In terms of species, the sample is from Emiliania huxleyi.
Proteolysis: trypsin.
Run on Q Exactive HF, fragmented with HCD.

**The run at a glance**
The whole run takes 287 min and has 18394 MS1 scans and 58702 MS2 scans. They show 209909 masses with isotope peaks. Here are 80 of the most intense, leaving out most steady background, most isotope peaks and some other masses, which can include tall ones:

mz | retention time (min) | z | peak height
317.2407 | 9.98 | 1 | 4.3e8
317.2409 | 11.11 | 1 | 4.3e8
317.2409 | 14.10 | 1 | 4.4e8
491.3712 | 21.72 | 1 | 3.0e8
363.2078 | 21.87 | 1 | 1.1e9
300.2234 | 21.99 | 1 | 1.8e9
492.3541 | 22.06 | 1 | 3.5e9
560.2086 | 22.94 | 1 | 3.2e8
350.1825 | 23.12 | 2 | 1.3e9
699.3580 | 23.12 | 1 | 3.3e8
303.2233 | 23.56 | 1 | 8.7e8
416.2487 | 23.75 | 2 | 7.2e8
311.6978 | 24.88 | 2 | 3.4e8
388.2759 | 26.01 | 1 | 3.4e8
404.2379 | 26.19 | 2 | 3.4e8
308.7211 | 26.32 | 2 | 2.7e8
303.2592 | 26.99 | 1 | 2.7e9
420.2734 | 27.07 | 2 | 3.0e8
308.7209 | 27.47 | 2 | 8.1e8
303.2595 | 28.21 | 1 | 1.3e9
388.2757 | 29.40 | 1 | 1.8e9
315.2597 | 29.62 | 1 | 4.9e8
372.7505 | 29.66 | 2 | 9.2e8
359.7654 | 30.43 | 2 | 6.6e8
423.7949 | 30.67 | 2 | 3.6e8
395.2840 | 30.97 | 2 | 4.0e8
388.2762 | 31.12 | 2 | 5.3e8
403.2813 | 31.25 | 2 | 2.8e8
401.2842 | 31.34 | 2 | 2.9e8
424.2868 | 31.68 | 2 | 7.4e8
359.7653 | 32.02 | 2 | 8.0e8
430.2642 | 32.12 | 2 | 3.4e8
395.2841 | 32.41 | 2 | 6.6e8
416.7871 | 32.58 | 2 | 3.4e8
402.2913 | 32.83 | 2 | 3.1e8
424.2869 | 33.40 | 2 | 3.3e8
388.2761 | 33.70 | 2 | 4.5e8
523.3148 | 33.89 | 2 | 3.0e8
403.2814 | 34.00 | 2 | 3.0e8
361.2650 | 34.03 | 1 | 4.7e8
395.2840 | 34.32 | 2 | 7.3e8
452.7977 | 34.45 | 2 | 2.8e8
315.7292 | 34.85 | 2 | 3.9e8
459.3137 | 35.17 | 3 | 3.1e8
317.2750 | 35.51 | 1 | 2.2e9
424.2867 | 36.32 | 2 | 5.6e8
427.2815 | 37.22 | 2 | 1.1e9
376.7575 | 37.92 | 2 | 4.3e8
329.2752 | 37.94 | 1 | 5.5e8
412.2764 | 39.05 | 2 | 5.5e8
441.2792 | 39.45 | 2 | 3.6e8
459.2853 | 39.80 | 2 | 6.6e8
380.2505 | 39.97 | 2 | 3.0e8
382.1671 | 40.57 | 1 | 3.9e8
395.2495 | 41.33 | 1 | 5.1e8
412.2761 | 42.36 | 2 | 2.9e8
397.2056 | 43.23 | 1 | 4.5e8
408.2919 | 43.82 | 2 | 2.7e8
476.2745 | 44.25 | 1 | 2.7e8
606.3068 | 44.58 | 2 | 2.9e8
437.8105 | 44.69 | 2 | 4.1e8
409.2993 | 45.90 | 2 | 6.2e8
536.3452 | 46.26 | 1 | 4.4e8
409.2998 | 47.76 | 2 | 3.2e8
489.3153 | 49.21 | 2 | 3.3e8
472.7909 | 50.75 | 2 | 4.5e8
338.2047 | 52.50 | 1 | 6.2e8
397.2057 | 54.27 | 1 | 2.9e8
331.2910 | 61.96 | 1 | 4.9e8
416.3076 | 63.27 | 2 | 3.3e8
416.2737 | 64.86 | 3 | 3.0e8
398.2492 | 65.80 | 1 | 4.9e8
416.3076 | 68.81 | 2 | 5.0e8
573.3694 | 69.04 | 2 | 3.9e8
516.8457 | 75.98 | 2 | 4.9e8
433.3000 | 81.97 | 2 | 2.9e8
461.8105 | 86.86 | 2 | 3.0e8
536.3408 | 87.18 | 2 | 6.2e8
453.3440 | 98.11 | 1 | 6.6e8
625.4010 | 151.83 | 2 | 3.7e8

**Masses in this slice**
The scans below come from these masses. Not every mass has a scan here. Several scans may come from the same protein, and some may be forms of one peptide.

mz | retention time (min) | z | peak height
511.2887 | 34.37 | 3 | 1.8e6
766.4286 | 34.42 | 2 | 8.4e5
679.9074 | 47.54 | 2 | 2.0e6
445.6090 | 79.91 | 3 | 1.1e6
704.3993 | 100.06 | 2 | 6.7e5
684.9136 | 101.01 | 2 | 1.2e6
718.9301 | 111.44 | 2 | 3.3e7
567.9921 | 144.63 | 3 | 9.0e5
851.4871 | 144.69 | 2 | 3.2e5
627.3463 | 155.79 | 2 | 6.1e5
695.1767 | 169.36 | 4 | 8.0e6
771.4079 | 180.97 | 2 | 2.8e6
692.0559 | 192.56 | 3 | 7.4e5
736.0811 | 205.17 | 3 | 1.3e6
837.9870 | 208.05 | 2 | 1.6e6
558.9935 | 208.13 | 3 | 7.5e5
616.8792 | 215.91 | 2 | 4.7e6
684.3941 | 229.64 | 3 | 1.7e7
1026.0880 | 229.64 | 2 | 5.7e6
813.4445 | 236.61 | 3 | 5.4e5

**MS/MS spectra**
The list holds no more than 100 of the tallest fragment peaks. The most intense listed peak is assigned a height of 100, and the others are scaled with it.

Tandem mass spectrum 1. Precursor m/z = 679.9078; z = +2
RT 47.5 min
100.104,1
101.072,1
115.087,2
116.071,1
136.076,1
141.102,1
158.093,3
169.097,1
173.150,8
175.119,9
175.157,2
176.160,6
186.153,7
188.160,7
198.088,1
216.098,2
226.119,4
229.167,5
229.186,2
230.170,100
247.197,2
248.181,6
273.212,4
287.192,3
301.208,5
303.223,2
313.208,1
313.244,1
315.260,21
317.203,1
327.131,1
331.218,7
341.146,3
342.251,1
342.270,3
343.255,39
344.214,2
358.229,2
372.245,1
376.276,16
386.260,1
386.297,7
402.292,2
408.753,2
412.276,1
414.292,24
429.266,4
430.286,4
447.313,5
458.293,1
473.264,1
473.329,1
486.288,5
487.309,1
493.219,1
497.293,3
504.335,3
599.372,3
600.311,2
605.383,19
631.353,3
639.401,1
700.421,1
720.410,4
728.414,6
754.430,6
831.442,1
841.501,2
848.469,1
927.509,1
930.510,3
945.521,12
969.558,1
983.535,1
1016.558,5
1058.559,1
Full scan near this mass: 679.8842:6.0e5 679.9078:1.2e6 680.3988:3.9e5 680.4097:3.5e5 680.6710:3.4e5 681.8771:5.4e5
Likeliest peptide: [TMT6plex]-LAPQDTQK[TMT6plex]
Confidence: very strong
Source protein: GST C-terminal domain-containing protein (EMIHUDRAFT_450238, R1EKT7)
Assignments: 376.28 y1, 504.34 y2, 605.38 y3, 720.41 y4, 848.47 y5, 945.52 y6, 473.26 y6²⁺, 1016.56 y7, 343.26 b1, 414.29 b2, 639.40 b4, 754.43 b5, 983.54 b7, 487.31 y2-NH3, 831.44 y5-NH3, 927.51 y6-H2O, 315.26 a1, 386.30 a2, 341.15 internal-PQD, 101.07 imm(Q), 230.17 whole tag

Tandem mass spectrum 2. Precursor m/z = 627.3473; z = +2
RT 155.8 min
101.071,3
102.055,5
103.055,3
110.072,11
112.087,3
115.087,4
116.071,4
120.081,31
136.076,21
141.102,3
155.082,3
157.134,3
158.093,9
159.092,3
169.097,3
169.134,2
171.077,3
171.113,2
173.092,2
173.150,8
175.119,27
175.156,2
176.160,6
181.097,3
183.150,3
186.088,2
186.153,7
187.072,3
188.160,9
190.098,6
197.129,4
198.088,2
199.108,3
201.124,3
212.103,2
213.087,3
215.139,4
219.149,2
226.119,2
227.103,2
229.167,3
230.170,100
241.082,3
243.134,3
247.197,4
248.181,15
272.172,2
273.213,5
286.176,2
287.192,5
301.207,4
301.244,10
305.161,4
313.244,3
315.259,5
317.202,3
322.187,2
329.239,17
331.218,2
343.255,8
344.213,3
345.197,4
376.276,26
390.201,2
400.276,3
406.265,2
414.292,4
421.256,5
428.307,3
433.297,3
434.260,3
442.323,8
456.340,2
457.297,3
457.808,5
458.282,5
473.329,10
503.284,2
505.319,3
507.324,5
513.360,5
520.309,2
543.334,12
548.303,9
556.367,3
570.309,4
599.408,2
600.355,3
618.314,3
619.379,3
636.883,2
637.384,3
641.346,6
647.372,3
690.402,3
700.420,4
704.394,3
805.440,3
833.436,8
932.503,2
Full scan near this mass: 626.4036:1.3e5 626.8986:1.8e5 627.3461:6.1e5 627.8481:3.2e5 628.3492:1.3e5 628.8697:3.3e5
Likeliest peptide: [TMT6plex]-GFNVGEVFR
Confidence: very strong
Source protein: Large ribosomal subunit protein bL21m (EHUX00137_LOCUS47720, A0A7S3X7N8)
Assignments: 175.12 y1, 322.19 y2, 421.26 y3, 287.19 b1, 434.26 b2, 548.30 b3, 647.37 b4, 704.39 b5, 833.44 b6, 932.50 b7, 158.09 y1-NH3, 305.16 y2-NH3, 406.27 a2, 520.31 a3, 619.38 a4, 805.44 a6, 102.06 imm(E), 112.09 imm(R-NH3), 120.08 imm(F), 230.17 whole tag

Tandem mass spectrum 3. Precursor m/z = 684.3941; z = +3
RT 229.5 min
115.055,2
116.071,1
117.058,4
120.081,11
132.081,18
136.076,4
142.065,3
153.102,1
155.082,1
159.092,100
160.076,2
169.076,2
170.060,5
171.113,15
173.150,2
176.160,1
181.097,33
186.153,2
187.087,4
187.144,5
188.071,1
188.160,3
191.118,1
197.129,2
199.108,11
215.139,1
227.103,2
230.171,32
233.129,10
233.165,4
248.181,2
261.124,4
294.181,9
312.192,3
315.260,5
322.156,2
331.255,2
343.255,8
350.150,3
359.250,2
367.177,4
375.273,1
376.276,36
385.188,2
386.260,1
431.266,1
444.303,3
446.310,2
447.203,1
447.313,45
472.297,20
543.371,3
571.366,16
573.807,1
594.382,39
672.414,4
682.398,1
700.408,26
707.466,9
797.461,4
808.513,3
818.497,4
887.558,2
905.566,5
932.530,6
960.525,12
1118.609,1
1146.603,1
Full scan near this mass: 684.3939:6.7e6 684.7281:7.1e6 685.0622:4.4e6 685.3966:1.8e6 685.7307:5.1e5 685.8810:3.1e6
Likeliest peptide: [TMT6plex]-IEVEPYWPTLFAK[TMT6plex]
Confidence: very strong
Source protein: 60S acidic ribosomal protein P1 (EMIHUDRAFT_358841, R1D1Z4)
Assignments: 376.28 y1, 447.31 y2, 594.38 y3, 707.47 y4, 808.51 y5, 905.57 y6, 343.26 b1, 472.30 b2, 571.37 b3, 700.41 b4, 797.46 b5, 960.53 b6, 1146.60 b7, 359.25 y1-NH3, 887.56 y6-H2O, 682.40 b4-H2O, 315.26 a1, 444.30 a2, 543.37 a3, 672.41 a4, 932.53 a6, 1118.61 a7, 171.11 internal-PT-CO, 181.10 internal-PT-H2O, 187.14 internal-TL-CO, 197.13 internal-TL-H2O, 199.11 internal-PT, 215.14 internal-TL, 227.10 internal-EP, 233.13 internal-PY-CO, 261.12 internal-PY, 294.18 internal-PTL-H2O, 312.19 internal-PTL, 322.16 internal-YW-CO, 350.15 internal-YW, 367.18 internal-WPT-H2O, 385.19 internal-WPT, 447.20 internal-PYW, 120.08 imm(F), 136.08 imm(Y), 159.09 imm(W), 230.17 whole tag

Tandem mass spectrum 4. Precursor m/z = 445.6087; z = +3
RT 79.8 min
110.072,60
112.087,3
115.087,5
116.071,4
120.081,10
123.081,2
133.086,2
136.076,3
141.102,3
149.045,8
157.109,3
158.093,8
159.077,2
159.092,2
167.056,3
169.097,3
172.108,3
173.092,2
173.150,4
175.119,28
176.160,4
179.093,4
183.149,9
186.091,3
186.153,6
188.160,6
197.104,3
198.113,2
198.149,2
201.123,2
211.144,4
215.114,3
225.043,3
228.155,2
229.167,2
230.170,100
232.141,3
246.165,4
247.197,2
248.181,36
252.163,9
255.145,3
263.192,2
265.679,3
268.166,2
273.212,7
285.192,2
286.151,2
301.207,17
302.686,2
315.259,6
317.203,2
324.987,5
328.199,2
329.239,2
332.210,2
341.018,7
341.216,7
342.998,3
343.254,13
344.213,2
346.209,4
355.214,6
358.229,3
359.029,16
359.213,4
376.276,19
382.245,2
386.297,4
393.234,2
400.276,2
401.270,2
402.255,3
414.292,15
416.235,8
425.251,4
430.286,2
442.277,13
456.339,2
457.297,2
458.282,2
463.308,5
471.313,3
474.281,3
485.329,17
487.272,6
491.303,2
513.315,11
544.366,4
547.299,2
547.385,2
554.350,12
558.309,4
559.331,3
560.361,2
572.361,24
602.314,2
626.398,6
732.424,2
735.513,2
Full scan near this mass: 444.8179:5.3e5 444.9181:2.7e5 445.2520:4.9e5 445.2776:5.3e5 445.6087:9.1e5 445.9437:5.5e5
Likeliest peptide: [TMT6plex]-AIASHLAPLGR
Confidence: very strong
Source protein: Uncharacterized protein (EHUX00137_LOCUS21779, A0A7S3WGF9)
Assignments: 175.12 y1, 232.14 y2, 442.28 y4, 513.32 y5, 626.40 y6, 301.21 b1, 414.29 b2, 485.33 b3, 572.36 b4, 355.21 b5²⁺, 157.11 y1-H2O, 158.09 y1-NH3, 215.11 y2-NH3, 328.20 y3-NH3, 425.25 y4-NH3, 554.35 b4-H2O, 346.21 b5-H2O²⁺, 273.21 a1, 386.30 a2, 544.37 a4, 268.17 internal-PLG, 110.07 imm(H), 112.09 imm(R-NH3), 230.17 whole tag

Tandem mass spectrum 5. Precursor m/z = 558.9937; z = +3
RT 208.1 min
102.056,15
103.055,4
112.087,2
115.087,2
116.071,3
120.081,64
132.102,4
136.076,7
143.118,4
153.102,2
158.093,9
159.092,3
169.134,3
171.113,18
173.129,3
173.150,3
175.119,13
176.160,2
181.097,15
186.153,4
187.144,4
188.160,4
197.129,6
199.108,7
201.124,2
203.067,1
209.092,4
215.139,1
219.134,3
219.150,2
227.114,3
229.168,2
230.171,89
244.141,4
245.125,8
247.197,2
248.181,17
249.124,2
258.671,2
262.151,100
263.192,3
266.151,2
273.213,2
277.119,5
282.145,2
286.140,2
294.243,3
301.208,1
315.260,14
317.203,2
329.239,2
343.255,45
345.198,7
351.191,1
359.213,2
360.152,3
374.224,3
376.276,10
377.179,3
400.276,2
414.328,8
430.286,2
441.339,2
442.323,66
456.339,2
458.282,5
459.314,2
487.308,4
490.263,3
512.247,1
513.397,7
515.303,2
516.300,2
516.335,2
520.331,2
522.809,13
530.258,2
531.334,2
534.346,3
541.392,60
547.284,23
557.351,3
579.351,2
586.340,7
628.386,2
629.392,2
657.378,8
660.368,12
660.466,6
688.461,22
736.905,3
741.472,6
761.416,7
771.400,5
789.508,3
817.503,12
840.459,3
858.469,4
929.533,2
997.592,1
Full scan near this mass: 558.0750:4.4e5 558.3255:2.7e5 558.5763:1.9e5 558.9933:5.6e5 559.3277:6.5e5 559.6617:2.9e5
Likeliest peptide: [TMT6plex]-LVVFEPTLGLDSR
Confidence: very strong
Source protein: Methyltransferase type 11 domain-containing protein (EMIHUDRAFT_246317, R1BWV7)
Assignments: 175.12 y1, 262.15 y2, 377.18 y3, 490.26 y4, 547.28 y5, 660.37 y6, 761.42 y7, 858.47 y8, 343.26 b1, 442.32 b2, 541.39 b3, 688.46 b4, 817.50 b5, 158.09 y1-NH3, 244.14 y2-H2O, 245.13 y2-NH3, 360.15 y3-NH3, 530.26 y5-NH3, 840.46 y8-H2O, 997.59 b7-H2O, 315.26 a1, 414.33 a2, 513.40 a3, 660.47 a4, 789.51 a5, 143.12 internal-LG-CO, 171.11 internal-LG, 181.10 internal-PT-H2O, 187.14 internal-TL-CO, 197.13 internal-TL-H2O, 199.11 internal-PT, 203.07 internal-DS, 215.14 internal-TL, 249.12 internal-FE-CO, 277.12 internal-FE, 286.14 internal-GLD, 102.06 imm(E), 112.09 imm(R-NH3), 120.08 imm(F), 230.17 whole tag

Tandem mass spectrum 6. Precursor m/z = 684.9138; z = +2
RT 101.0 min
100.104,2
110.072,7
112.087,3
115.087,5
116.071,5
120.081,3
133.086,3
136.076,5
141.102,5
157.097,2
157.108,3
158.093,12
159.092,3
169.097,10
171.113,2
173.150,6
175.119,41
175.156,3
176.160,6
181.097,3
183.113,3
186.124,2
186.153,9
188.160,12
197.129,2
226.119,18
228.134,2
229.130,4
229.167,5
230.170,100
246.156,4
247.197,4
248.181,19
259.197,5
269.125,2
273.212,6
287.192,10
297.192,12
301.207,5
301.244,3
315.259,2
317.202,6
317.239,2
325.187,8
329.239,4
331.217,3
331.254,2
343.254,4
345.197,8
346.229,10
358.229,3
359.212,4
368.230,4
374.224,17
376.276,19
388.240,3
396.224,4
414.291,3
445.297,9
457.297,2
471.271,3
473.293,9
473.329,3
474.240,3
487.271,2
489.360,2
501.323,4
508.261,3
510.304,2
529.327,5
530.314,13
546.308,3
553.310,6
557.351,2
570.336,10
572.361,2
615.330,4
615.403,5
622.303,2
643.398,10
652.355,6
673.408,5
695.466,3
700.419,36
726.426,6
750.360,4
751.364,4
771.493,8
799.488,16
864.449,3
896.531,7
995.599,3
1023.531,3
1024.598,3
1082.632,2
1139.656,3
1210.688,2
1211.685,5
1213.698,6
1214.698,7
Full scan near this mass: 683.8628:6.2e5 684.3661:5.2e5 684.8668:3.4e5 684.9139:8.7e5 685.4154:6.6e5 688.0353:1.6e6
Likeliest peptide: [TMT6plex]-GSVGLGVPAGVAR
Confidence: very strong
Source protein: Uncharacterized protein (EHUX00137_LOCUS31069, A0A7S3WS12)
Assignments: 175.12 y1, 246.16 y2, 570.34 y6, 726.43 y8, 995.60 y11, 1082.63 y12, 287.19 b1, 374.22 b2, 473.29 b3, 530.31 b4, 643.40 b5, 700.42 b6, 799.49 b7, 1024.60 b10, 157.11 y1-H2O, 158.09 y1-NH3, 229.13 y2-NH3, 553.31 y6-NH3, 259.20 a1, 346.23 a2, 445.30 a3, 615.40 a5, 771.49 a7, 226.12 internal-PAG, 228.13 internal-GLG, 325.19 internal-GVPA, 396.22 internal-PAGVA, 112.09 imm(R-NH3), 230.17 whole tag

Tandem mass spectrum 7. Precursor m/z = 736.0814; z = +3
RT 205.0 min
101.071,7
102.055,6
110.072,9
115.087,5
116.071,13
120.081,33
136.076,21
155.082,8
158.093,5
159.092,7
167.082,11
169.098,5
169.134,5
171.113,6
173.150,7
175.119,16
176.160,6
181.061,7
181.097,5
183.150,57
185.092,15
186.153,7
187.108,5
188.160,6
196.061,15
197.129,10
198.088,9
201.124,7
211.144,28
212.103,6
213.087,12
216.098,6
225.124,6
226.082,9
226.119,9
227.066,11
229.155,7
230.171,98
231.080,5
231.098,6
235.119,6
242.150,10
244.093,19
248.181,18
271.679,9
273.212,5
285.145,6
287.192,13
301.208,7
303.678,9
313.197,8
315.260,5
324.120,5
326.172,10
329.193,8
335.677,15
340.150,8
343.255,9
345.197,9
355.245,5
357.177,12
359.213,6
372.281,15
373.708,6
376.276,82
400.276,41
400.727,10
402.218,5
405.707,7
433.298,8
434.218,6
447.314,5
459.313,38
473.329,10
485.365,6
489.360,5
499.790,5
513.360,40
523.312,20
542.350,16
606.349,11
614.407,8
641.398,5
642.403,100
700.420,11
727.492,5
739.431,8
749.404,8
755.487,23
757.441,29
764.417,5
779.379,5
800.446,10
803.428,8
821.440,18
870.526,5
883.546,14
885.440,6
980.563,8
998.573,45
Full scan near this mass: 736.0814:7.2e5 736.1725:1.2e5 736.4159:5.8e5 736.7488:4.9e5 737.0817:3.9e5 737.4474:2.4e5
Likeliest peptide: [TMT6plex]-GLLELQDPLIGGTM[Oxidation]M[Oxidation]K[TMT6plex]
Confidence: very strong
Source protein: Uncharacterized protein (EHUX00137_LOCUS34153, A0A7S3T8R9)
Assignments: 376.28 y1, 523.31 y2, 335.68 y3²⁺, 885.44 y6, 287.19 b1, 400.28 b2, 513.36 b3, 642.40 b4, 755.49 b5, 883.55 b6, 998.57 b7, 459.31 y2-CH4SO, 606.35 y3-CH4SO, 303.68 y3-CH4SO²⁺, 764.42 y5-CH4SO, 405.71 y5-H2O²⁺, 821.44 y6-CH4SO, 434.22 y6-H2O²⁺, 980.56 b7-H2O, 372.28 a2, 485.37 a3, 614.41 a4, 727.49 a5, 198.09 internal-GGT-H2O, 216.10 internal-GGT, 326.17 internal-DPL, 357.18 internal-LQD, 101.07 imm(Q), 102.06 imm(E), 230.17 whole tag

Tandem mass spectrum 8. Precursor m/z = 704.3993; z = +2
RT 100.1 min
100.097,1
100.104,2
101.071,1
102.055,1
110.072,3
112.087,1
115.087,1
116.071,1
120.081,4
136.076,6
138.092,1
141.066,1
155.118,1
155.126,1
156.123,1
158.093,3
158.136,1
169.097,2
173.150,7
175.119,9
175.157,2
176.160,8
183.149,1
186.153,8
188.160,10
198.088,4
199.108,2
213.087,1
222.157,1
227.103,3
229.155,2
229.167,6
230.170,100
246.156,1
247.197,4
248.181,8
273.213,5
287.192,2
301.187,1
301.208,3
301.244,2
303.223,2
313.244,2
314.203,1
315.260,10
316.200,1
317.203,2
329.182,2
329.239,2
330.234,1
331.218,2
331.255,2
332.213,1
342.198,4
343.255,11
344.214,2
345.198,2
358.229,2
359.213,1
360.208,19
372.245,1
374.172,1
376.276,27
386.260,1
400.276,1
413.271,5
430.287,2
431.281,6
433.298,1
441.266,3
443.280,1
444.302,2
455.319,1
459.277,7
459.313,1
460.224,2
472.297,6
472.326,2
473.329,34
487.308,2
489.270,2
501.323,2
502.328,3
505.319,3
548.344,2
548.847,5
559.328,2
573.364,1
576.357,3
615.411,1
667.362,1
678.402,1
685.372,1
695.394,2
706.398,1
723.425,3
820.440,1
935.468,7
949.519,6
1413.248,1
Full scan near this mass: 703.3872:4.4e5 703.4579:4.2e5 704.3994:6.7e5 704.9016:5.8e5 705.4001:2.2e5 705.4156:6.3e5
Likeliest peptide: [TMT6plex]-IESFNDPK[TMT6plex]
Confidence: strong
Source protein: CreA protein (EHUX00137_LOCUS25973, A0A7S3SS80)
Assignments: 376.28 y1, 473.33 y2, 343.26 b1, 472.30 b2, 559.33 b3, 706.40 b4, 820.44 b5, 935.47 b6, 455.32 y2-H2O, 685.37 y4-NH3, 315.26 a1, 444.30 a2, 678.40 a4, 695.39 precursor-H2O²⁺, 102.06 imm(E), 120.08 imm(F), 230.17 whole tag

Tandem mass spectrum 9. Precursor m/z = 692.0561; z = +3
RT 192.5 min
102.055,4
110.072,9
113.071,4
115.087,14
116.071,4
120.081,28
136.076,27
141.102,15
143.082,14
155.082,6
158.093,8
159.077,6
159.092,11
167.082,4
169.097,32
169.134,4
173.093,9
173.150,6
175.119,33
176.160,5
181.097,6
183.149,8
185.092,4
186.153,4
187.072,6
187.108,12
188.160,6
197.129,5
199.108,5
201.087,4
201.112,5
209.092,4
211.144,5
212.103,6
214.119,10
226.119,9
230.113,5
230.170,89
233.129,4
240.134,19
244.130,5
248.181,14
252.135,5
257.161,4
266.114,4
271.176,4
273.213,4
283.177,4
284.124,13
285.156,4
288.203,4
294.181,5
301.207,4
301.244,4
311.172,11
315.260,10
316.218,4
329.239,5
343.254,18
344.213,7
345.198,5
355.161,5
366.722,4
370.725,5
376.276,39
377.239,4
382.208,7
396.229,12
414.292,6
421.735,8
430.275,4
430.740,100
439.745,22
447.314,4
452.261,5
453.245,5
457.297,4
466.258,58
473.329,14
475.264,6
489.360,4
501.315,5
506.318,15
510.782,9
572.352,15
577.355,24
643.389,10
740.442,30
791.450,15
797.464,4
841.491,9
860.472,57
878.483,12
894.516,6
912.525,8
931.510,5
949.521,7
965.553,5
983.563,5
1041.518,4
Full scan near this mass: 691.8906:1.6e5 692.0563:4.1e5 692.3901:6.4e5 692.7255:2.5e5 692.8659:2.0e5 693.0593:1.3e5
Likeliest peptide: [TMT6plex]-LYADVSAAAAATPAAAAALR
Confidence: very strong
Source protein: Uncharacterized protein (EHUX00137_LOCUS21779, A0A7S3WGF9)
Assignments: 175.12 y1, 288.20 y2, 430.28 y4, 501.32 y5, 572.35 y6, 643.39 y7, 740.44 y8, 370.73 y8²⁺, 841.49 y9, 912.53 y10, 983.56 y11, 343.25 b1, 506.32 b2, 577.36 b3, 791.45 b5, 878.48 b6, 949.52 b7, 158.09 y1-NH3, 271.18 y2-NH3, 894.52 y10-H2O, 965.55 y11-H2O, 860.47 b6-H2O, 931.51 b7-H2O, 315.26 a1, 212.10 internal-SAA-H2O, 214.12 internal-AAA, 226.12 internal-AAT-H2O, 230.11 internal-SAA, 240.13 internal-PAA, 244.13 internal-AAT, 285.16 internal-AAAA, 311.17 internal-PAAA, 382.21 internal-PAAAA, 453.25 internal-PAAAAA, 136.08 imm(Y), 230.17 whole tag

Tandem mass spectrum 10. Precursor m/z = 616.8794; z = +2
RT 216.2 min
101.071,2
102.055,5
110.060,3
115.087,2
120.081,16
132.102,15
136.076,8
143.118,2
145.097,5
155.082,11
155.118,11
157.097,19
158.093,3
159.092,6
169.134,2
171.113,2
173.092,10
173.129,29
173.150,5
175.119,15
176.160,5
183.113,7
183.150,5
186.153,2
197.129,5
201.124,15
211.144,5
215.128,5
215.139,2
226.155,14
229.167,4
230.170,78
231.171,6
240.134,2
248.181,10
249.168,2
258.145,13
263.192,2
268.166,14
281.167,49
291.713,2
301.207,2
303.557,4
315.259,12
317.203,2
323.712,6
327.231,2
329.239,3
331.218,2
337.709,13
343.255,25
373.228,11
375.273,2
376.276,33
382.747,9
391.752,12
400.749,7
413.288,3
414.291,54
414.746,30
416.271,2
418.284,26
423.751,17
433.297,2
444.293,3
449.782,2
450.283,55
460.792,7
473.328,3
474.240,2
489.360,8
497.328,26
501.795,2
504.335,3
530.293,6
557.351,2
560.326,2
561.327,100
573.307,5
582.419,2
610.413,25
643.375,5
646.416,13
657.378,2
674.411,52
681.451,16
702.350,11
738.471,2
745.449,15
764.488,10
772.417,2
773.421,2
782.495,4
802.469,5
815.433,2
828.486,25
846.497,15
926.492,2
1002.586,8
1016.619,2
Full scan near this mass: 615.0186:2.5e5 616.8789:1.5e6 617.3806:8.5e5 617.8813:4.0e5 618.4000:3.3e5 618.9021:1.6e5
Likeliest peptide: no peptide assigned

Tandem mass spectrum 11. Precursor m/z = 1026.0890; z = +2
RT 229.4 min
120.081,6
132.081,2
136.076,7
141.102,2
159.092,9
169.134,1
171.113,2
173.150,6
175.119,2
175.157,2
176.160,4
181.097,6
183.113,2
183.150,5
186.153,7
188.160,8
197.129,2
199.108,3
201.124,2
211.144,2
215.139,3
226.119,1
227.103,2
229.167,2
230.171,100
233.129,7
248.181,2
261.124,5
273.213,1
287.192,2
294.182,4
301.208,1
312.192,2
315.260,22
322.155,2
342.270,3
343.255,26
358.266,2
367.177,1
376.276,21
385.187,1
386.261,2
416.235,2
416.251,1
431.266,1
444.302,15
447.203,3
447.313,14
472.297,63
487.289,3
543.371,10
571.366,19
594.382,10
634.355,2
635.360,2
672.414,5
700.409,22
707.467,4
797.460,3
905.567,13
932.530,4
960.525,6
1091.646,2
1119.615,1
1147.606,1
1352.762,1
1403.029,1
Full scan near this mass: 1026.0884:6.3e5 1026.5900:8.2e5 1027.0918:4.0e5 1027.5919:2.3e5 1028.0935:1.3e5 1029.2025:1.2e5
Same neutral mass as scan 3, in a different charge state and at about the same time. Recurring here: that scan's b4, b5, b6, y1, y2, y3, y4 and y6.
Likeliest peptide: [TMT6plex]-IEVEPYWPTLFAK[TMT6plex]
Confidence: very strong
Source protein: 60S acidic ribosomal protein P1 (EMIHUDRAFT_358841, R1D1Z4)
Assignments: 376.28 y1, 447.31 y2, 594.38 y3, 707.47 y4, 905.57 y6, 1091.65 y7, 343.26 b1, 472.30 b2, 571.37 b3, 700.41 b4, 797.46 b5, 960.53 b6, 358.27 y1-H2O, 315.26 a1, 444.30 a2, 543.37 a3, 672.41 a4, 932.53 a6, 171.11 internal-PT-CO, 181.10 internal-PT-H2O, 197.13 internal-TL-H2O, 199.11 internal-PT, 215.14 internal-TL, 227.10 internal-EP, 233.13 internal-PY-CO, 261.12 internal-PY, 294.18 internal-PTL-H2O, 312.19 internal-PTL, 367.18 internal-WPT-H2O, 385.19 internal-WPT, 447.20 internal-PYW, 120.08 imm(F), 136.08 imm(Y), 159.09 imm(W), 230.17 whole tag

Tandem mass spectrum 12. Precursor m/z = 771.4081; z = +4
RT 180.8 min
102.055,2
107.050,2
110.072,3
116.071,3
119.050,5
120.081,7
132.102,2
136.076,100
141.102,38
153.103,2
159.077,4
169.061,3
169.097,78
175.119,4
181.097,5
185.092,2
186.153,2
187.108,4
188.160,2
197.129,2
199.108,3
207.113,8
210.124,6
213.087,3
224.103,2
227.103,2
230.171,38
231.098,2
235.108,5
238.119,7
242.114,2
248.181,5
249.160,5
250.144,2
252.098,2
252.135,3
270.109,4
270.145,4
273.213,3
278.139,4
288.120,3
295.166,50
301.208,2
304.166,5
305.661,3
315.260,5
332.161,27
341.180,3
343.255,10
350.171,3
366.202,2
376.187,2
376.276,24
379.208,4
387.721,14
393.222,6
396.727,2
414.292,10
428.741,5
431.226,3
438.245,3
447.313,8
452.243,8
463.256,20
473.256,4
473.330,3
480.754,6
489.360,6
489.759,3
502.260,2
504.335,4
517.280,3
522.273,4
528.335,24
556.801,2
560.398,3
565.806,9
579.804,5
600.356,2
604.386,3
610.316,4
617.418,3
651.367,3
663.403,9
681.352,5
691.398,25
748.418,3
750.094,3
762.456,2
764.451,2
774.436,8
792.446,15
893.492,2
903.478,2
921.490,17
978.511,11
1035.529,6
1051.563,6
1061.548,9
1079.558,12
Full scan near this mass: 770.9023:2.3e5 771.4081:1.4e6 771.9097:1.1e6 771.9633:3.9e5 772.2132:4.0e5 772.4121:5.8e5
Likeliest peptide: no confident match

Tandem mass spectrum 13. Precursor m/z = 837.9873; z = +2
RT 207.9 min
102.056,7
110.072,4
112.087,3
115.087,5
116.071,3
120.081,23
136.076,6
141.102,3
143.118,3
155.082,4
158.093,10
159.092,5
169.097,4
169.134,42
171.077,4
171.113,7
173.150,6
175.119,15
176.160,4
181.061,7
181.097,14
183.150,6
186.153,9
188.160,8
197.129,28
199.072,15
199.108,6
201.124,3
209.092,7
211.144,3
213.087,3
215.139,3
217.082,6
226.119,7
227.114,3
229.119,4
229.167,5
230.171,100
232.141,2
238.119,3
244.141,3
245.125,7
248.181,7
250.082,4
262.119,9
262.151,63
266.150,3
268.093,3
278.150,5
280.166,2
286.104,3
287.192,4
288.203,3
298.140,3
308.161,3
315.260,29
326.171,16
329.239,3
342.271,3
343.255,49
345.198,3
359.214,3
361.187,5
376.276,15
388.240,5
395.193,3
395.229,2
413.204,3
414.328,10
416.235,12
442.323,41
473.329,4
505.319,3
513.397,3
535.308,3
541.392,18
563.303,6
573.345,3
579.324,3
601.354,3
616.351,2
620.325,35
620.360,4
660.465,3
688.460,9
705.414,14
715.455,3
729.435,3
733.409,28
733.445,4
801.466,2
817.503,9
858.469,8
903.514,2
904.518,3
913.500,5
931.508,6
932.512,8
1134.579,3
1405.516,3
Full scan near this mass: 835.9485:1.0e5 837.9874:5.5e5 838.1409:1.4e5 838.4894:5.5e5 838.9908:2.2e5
The same neutral mass as scan 5, in a different charge state and at about the same time. Shared peaks include scan 5's b1, b2, b3, b4, b5, y1, y2 and y8.
Likeliest peptide: [TMT6plex]-LVVFEPTLGLDSR
Confidence: very strong
Source protein: Methyltransferase type 11 domain-containing protein (EMIHUDRAFT_246317, R1BWV7)
Assignments: 175.12 y1, 262.15 y2, 858.47 y8, 1134.58 y10, 343.26 b1, 442.32 b2, 541.39 b3, 688.46 b4, 817.50 b5, 158.09 y1-NH3, 244.14 y2-H2O, 245.13 y2-NH3, 315.26 a1, 414.33 a2, 513.40 a3, 660.47 a4, 102.06 imm(E), 112.09 imm(R-NH3), 120.08 imm(F), 230.17 whole tag

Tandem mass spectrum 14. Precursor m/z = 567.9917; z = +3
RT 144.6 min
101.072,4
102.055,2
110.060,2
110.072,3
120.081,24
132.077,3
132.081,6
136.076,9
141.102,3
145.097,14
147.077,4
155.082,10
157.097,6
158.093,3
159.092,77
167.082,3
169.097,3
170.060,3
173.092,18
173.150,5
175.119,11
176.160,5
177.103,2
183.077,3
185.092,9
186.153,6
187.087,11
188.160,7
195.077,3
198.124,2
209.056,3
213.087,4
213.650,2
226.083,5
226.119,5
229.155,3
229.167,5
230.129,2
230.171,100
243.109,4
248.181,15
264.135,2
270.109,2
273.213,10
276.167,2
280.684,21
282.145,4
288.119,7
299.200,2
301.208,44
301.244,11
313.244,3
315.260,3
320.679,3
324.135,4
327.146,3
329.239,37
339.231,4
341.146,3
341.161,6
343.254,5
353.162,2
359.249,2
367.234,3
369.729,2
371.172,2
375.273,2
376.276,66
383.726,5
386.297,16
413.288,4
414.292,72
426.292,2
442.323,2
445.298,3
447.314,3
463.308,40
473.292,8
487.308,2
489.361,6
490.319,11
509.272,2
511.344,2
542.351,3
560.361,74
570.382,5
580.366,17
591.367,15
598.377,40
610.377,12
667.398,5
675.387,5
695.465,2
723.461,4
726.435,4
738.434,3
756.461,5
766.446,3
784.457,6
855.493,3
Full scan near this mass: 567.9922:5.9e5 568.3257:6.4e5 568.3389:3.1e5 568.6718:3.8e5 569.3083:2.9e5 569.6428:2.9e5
Likeliest peptide: [TMT6plex]-AIPSWATADPSK[TMT6plex]
Confidence: very strong
Source protein: Uncharacterized protein (EHUX00137_LOCUS34153, A0A7S3T8R9)
Assignments: 376.28 y1, 463.31 y2, 560.36 y3, 280.68 y3²⁺, 675.39 y4, 301.21 b1, 414.29 b2, 511.34 b3, 598.38 b4, 784.46 b5, 855.49 b6, 359.25 y1-NH3, 445.30 y2-H2O, 542.35 y3-H2O, 580.37 b4-H2O, 766.45 b5-H2O, 273.21 a1, 386.30 a2, 570.38 a4, 756.46 a5, 145.10 internal-AT-CO, 155.08 internal-AT-H2O, 157.10 internal-PS-CO, 167.08 internal-PS-H2O, 173.09 internal-AT, 185.09 internal-PS, 213.09 internal-DP, 270.11 internal-TAD-H2O, 288.12 internal-TAD, 353.16 internal-PSW-H2O, 371.17 internal-PSW, 159.09 imm(W), 230.17 whole tag

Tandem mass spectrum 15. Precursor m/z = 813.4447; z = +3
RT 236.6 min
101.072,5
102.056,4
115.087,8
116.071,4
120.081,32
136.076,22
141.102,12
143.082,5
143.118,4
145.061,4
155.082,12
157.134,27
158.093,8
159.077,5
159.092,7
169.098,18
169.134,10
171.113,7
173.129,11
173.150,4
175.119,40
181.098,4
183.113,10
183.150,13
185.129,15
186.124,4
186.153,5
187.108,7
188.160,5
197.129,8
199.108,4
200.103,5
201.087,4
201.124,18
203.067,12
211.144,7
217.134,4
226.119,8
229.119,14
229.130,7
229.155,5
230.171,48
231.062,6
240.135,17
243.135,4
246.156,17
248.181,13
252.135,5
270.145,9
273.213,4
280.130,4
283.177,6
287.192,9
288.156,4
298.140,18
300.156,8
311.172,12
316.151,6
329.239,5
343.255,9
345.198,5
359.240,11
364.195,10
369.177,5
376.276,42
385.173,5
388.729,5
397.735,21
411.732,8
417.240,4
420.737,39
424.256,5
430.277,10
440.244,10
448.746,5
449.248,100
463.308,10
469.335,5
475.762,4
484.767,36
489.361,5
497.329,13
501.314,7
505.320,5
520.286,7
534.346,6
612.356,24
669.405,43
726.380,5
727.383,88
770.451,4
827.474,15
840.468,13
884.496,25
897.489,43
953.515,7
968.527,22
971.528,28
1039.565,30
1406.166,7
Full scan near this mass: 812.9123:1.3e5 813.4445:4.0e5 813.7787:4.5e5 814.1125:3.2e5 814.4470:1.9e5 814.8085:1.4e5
Likeliest peptide: [TMT6plex]-GPLDDLGAALDSLSGGTPAAALAR
Confidence: very strong
Source protein: Uncharacterized protein (EHUX00137_LOCUS21779, A0A7S3WGF9)
Assignments: 175.12 y1, 246.16 y2, 359.24 y3, 430.28 y4, 501.31 y5, 669.41 y7, 770.45 y8, 827.47 y9, 884.50 y10, 971.53 y11, 287.19 b1, 497.33 b3, 612.36 b4, 727.38 b5, 840.47 b6, 897.49 b7, 968.53 b8, 1039.57 b9, 158.09 y1-NH3, 229.13 y2-NH3, 953.52 y11-H2O, 469.34 a3, 200.10 internal-GAA, 240.14 internal-PAA, 252.14 internal-TPA-H2O, 270.15 internal-TPA, 288.16 internal-SLS, 298.14 internal-LDS-H2O, 300.16 internal-ALD, 311.17 internal-PAAA, 316.15 internal-LDS, 424.26 internal-PAAAL, 230.17 whole tag

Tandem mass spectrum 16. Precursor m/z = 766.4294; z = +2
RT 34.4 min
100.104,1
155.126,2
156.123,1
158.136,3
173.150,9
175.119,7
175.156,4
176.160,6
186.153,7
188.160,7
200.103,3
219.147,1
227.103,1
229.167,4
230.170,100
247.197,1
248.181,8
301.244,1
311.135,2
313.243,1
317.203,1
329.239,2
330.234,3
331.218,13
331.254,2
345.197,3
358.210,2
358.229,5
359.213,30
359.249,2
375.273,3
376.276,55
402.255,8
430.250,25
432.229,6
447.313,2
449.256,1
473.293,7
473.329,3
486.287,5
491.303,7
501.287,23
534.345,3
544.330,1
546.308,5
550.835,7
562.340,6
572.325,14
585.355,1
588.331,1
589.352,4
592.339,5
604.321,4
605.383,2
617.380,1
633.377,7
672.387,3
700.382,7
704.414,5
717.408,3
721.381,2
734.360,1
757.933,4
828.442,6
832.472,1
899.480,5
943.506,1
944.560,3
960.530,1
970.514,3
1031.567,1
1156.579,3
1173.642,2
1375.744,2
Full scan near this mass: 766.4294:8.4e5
Likeliest peptide: [TMT6plex]-EAAAQQAAADK[TMT6plex]
Confidence: very strong
Source protein: Uncharacterized protein (EMIHUDRAFT_447372, R1G0F6)
Assignments: 376.28 y1, 491.30 y2, 562.34 y3, 633.38 y4, 704.41 y5, 832.47 y6, 960.53 y7, 1031.57 y8, 1173.64 y10, 359.21 b1, 430.25 b2, 501.29 b3, 572.33 b4, 700.38 b5, 828.44 b6, 899.48 b7, 970.51 b8, 1156.58 b10, 359.25 y1-NH3, 544.33 y3-H2O, 943.51 y7-NH3, 331.22 a1, 402.26 a2, 473.29 a3, 672.39 a5, 200.10 internal-AQ, 230.17 whole tag

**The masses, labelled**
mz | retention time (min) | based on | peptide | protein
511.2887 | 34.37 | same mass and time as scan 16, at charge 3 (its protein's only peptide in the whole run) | [TMT6plex]-EAAAQQAAADK[TMT6plex] | Uncharacterized protein (R1G0F6) (rests on one peptide)
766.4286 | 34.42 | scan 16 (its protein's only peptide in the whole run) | [TMT6plex]-EAAAQQAAADK[TMT6plex] | Uncharacterized protein (R1G0F6) (rests on one peptide)
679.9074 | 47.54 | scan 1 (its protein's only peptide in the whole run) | [TMT6plex]-LAPQDTQK[TMT6plex] | GST C-terminal domain-containing protein (R1EKT7) (rests on one peptide)
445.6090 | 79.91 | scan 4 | [TMT6plex]-AIASHLAPLGR | Uncharacterized protein (A0A7S3WGF9)
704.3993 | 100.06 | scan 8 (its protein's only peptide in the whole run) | [TMT6plex]-IESFNDPK[TMT6plex] | CreA protein (A0A7S3SS80) (rests on one peptide)
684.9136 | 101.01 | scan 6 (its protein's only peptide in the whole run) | [TMT6plex]-GSVGLGVPAGVAR | Uncharacterized protein (A0A7S3WS12) (rests on one peptide)
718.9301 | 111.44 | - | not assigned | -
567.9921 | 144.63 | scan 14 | [TMT6plex]-AIPSWATADPSK[TMT6plex] | Uncharacterized protein (A0A7S3T8R9)
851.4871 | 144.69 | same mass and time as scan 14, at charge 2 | [TMT6plex]-AIPSWATADPSK[TMT6plex] | Uncharacterized protein (A0A7S3T8R9)
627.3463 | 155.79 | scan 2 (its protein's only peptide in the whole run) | [TMT6plex]-GFNVGEVFR | Large ribosomal subunit protein bL21m (A0A7S3X7N8) (rests on one peptide)
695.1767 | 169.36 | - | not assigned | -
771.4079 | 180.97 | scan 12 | not assigned | -
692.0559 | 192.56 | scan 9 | [TMT6plex]-LYADVSAAAAATPAAAAALR | Uncharacterized protein (A0A7S3WGF9)
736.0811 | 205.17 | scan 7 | [TMT6plex]-GLLELQDPLIGGTM[Oxidation]M[Oxidation]K[TMT6plex] | Uncharacterized protein (A0A7S3T8R9)
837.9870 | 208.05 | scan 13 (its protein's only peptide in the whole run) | [TMT6plex]-LVVFEPTLGLDSR | Methyltransferase type 11 domain-containing protein (R1BWV7) (rests on one peptide)
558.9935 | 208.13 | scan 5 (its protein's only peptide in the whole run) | [TMT6plex]-LVVFEPTLGLDSR | Methyltransferase type 11 domain-containing protein (R1BWV7) (rests on one peptide)
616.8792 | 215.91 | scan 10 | not assigned | -
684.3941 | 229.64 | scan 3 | [TMT6plex]-IEVEPYWPTLFAK[TMT6plex] | 60S acidic ribosomal protein P1 (R1D1Z4)
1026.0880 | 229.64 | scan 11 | [TMT6plex]-IEVEPYWPTLFAK[TMT6plex] | 60S acidic ribosomal protein P1 (R1D1Z4)
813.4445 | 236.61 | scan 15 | [TMT6plex]-GPLDDLGAALDSLSGGTPAAALAR | Uncharacterized protein (A0A7S3WGF9)

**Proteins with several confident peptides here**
- Scans 4, 9 and 15: 3 peptides of Uncharacterized protein (EHUX00137_LOCUS21779, A0A7S3WGF9). These scans cover residues 361-371, 379-402 and 544-563 of its 851 residues.
- Scans 7 and 14: 2 peptides of Uncharacterized protein (EHUX00137_LOCUS34153, A0A7S3T8R9). These scans cover residues 37-48 and 74-89 of its 119 residues.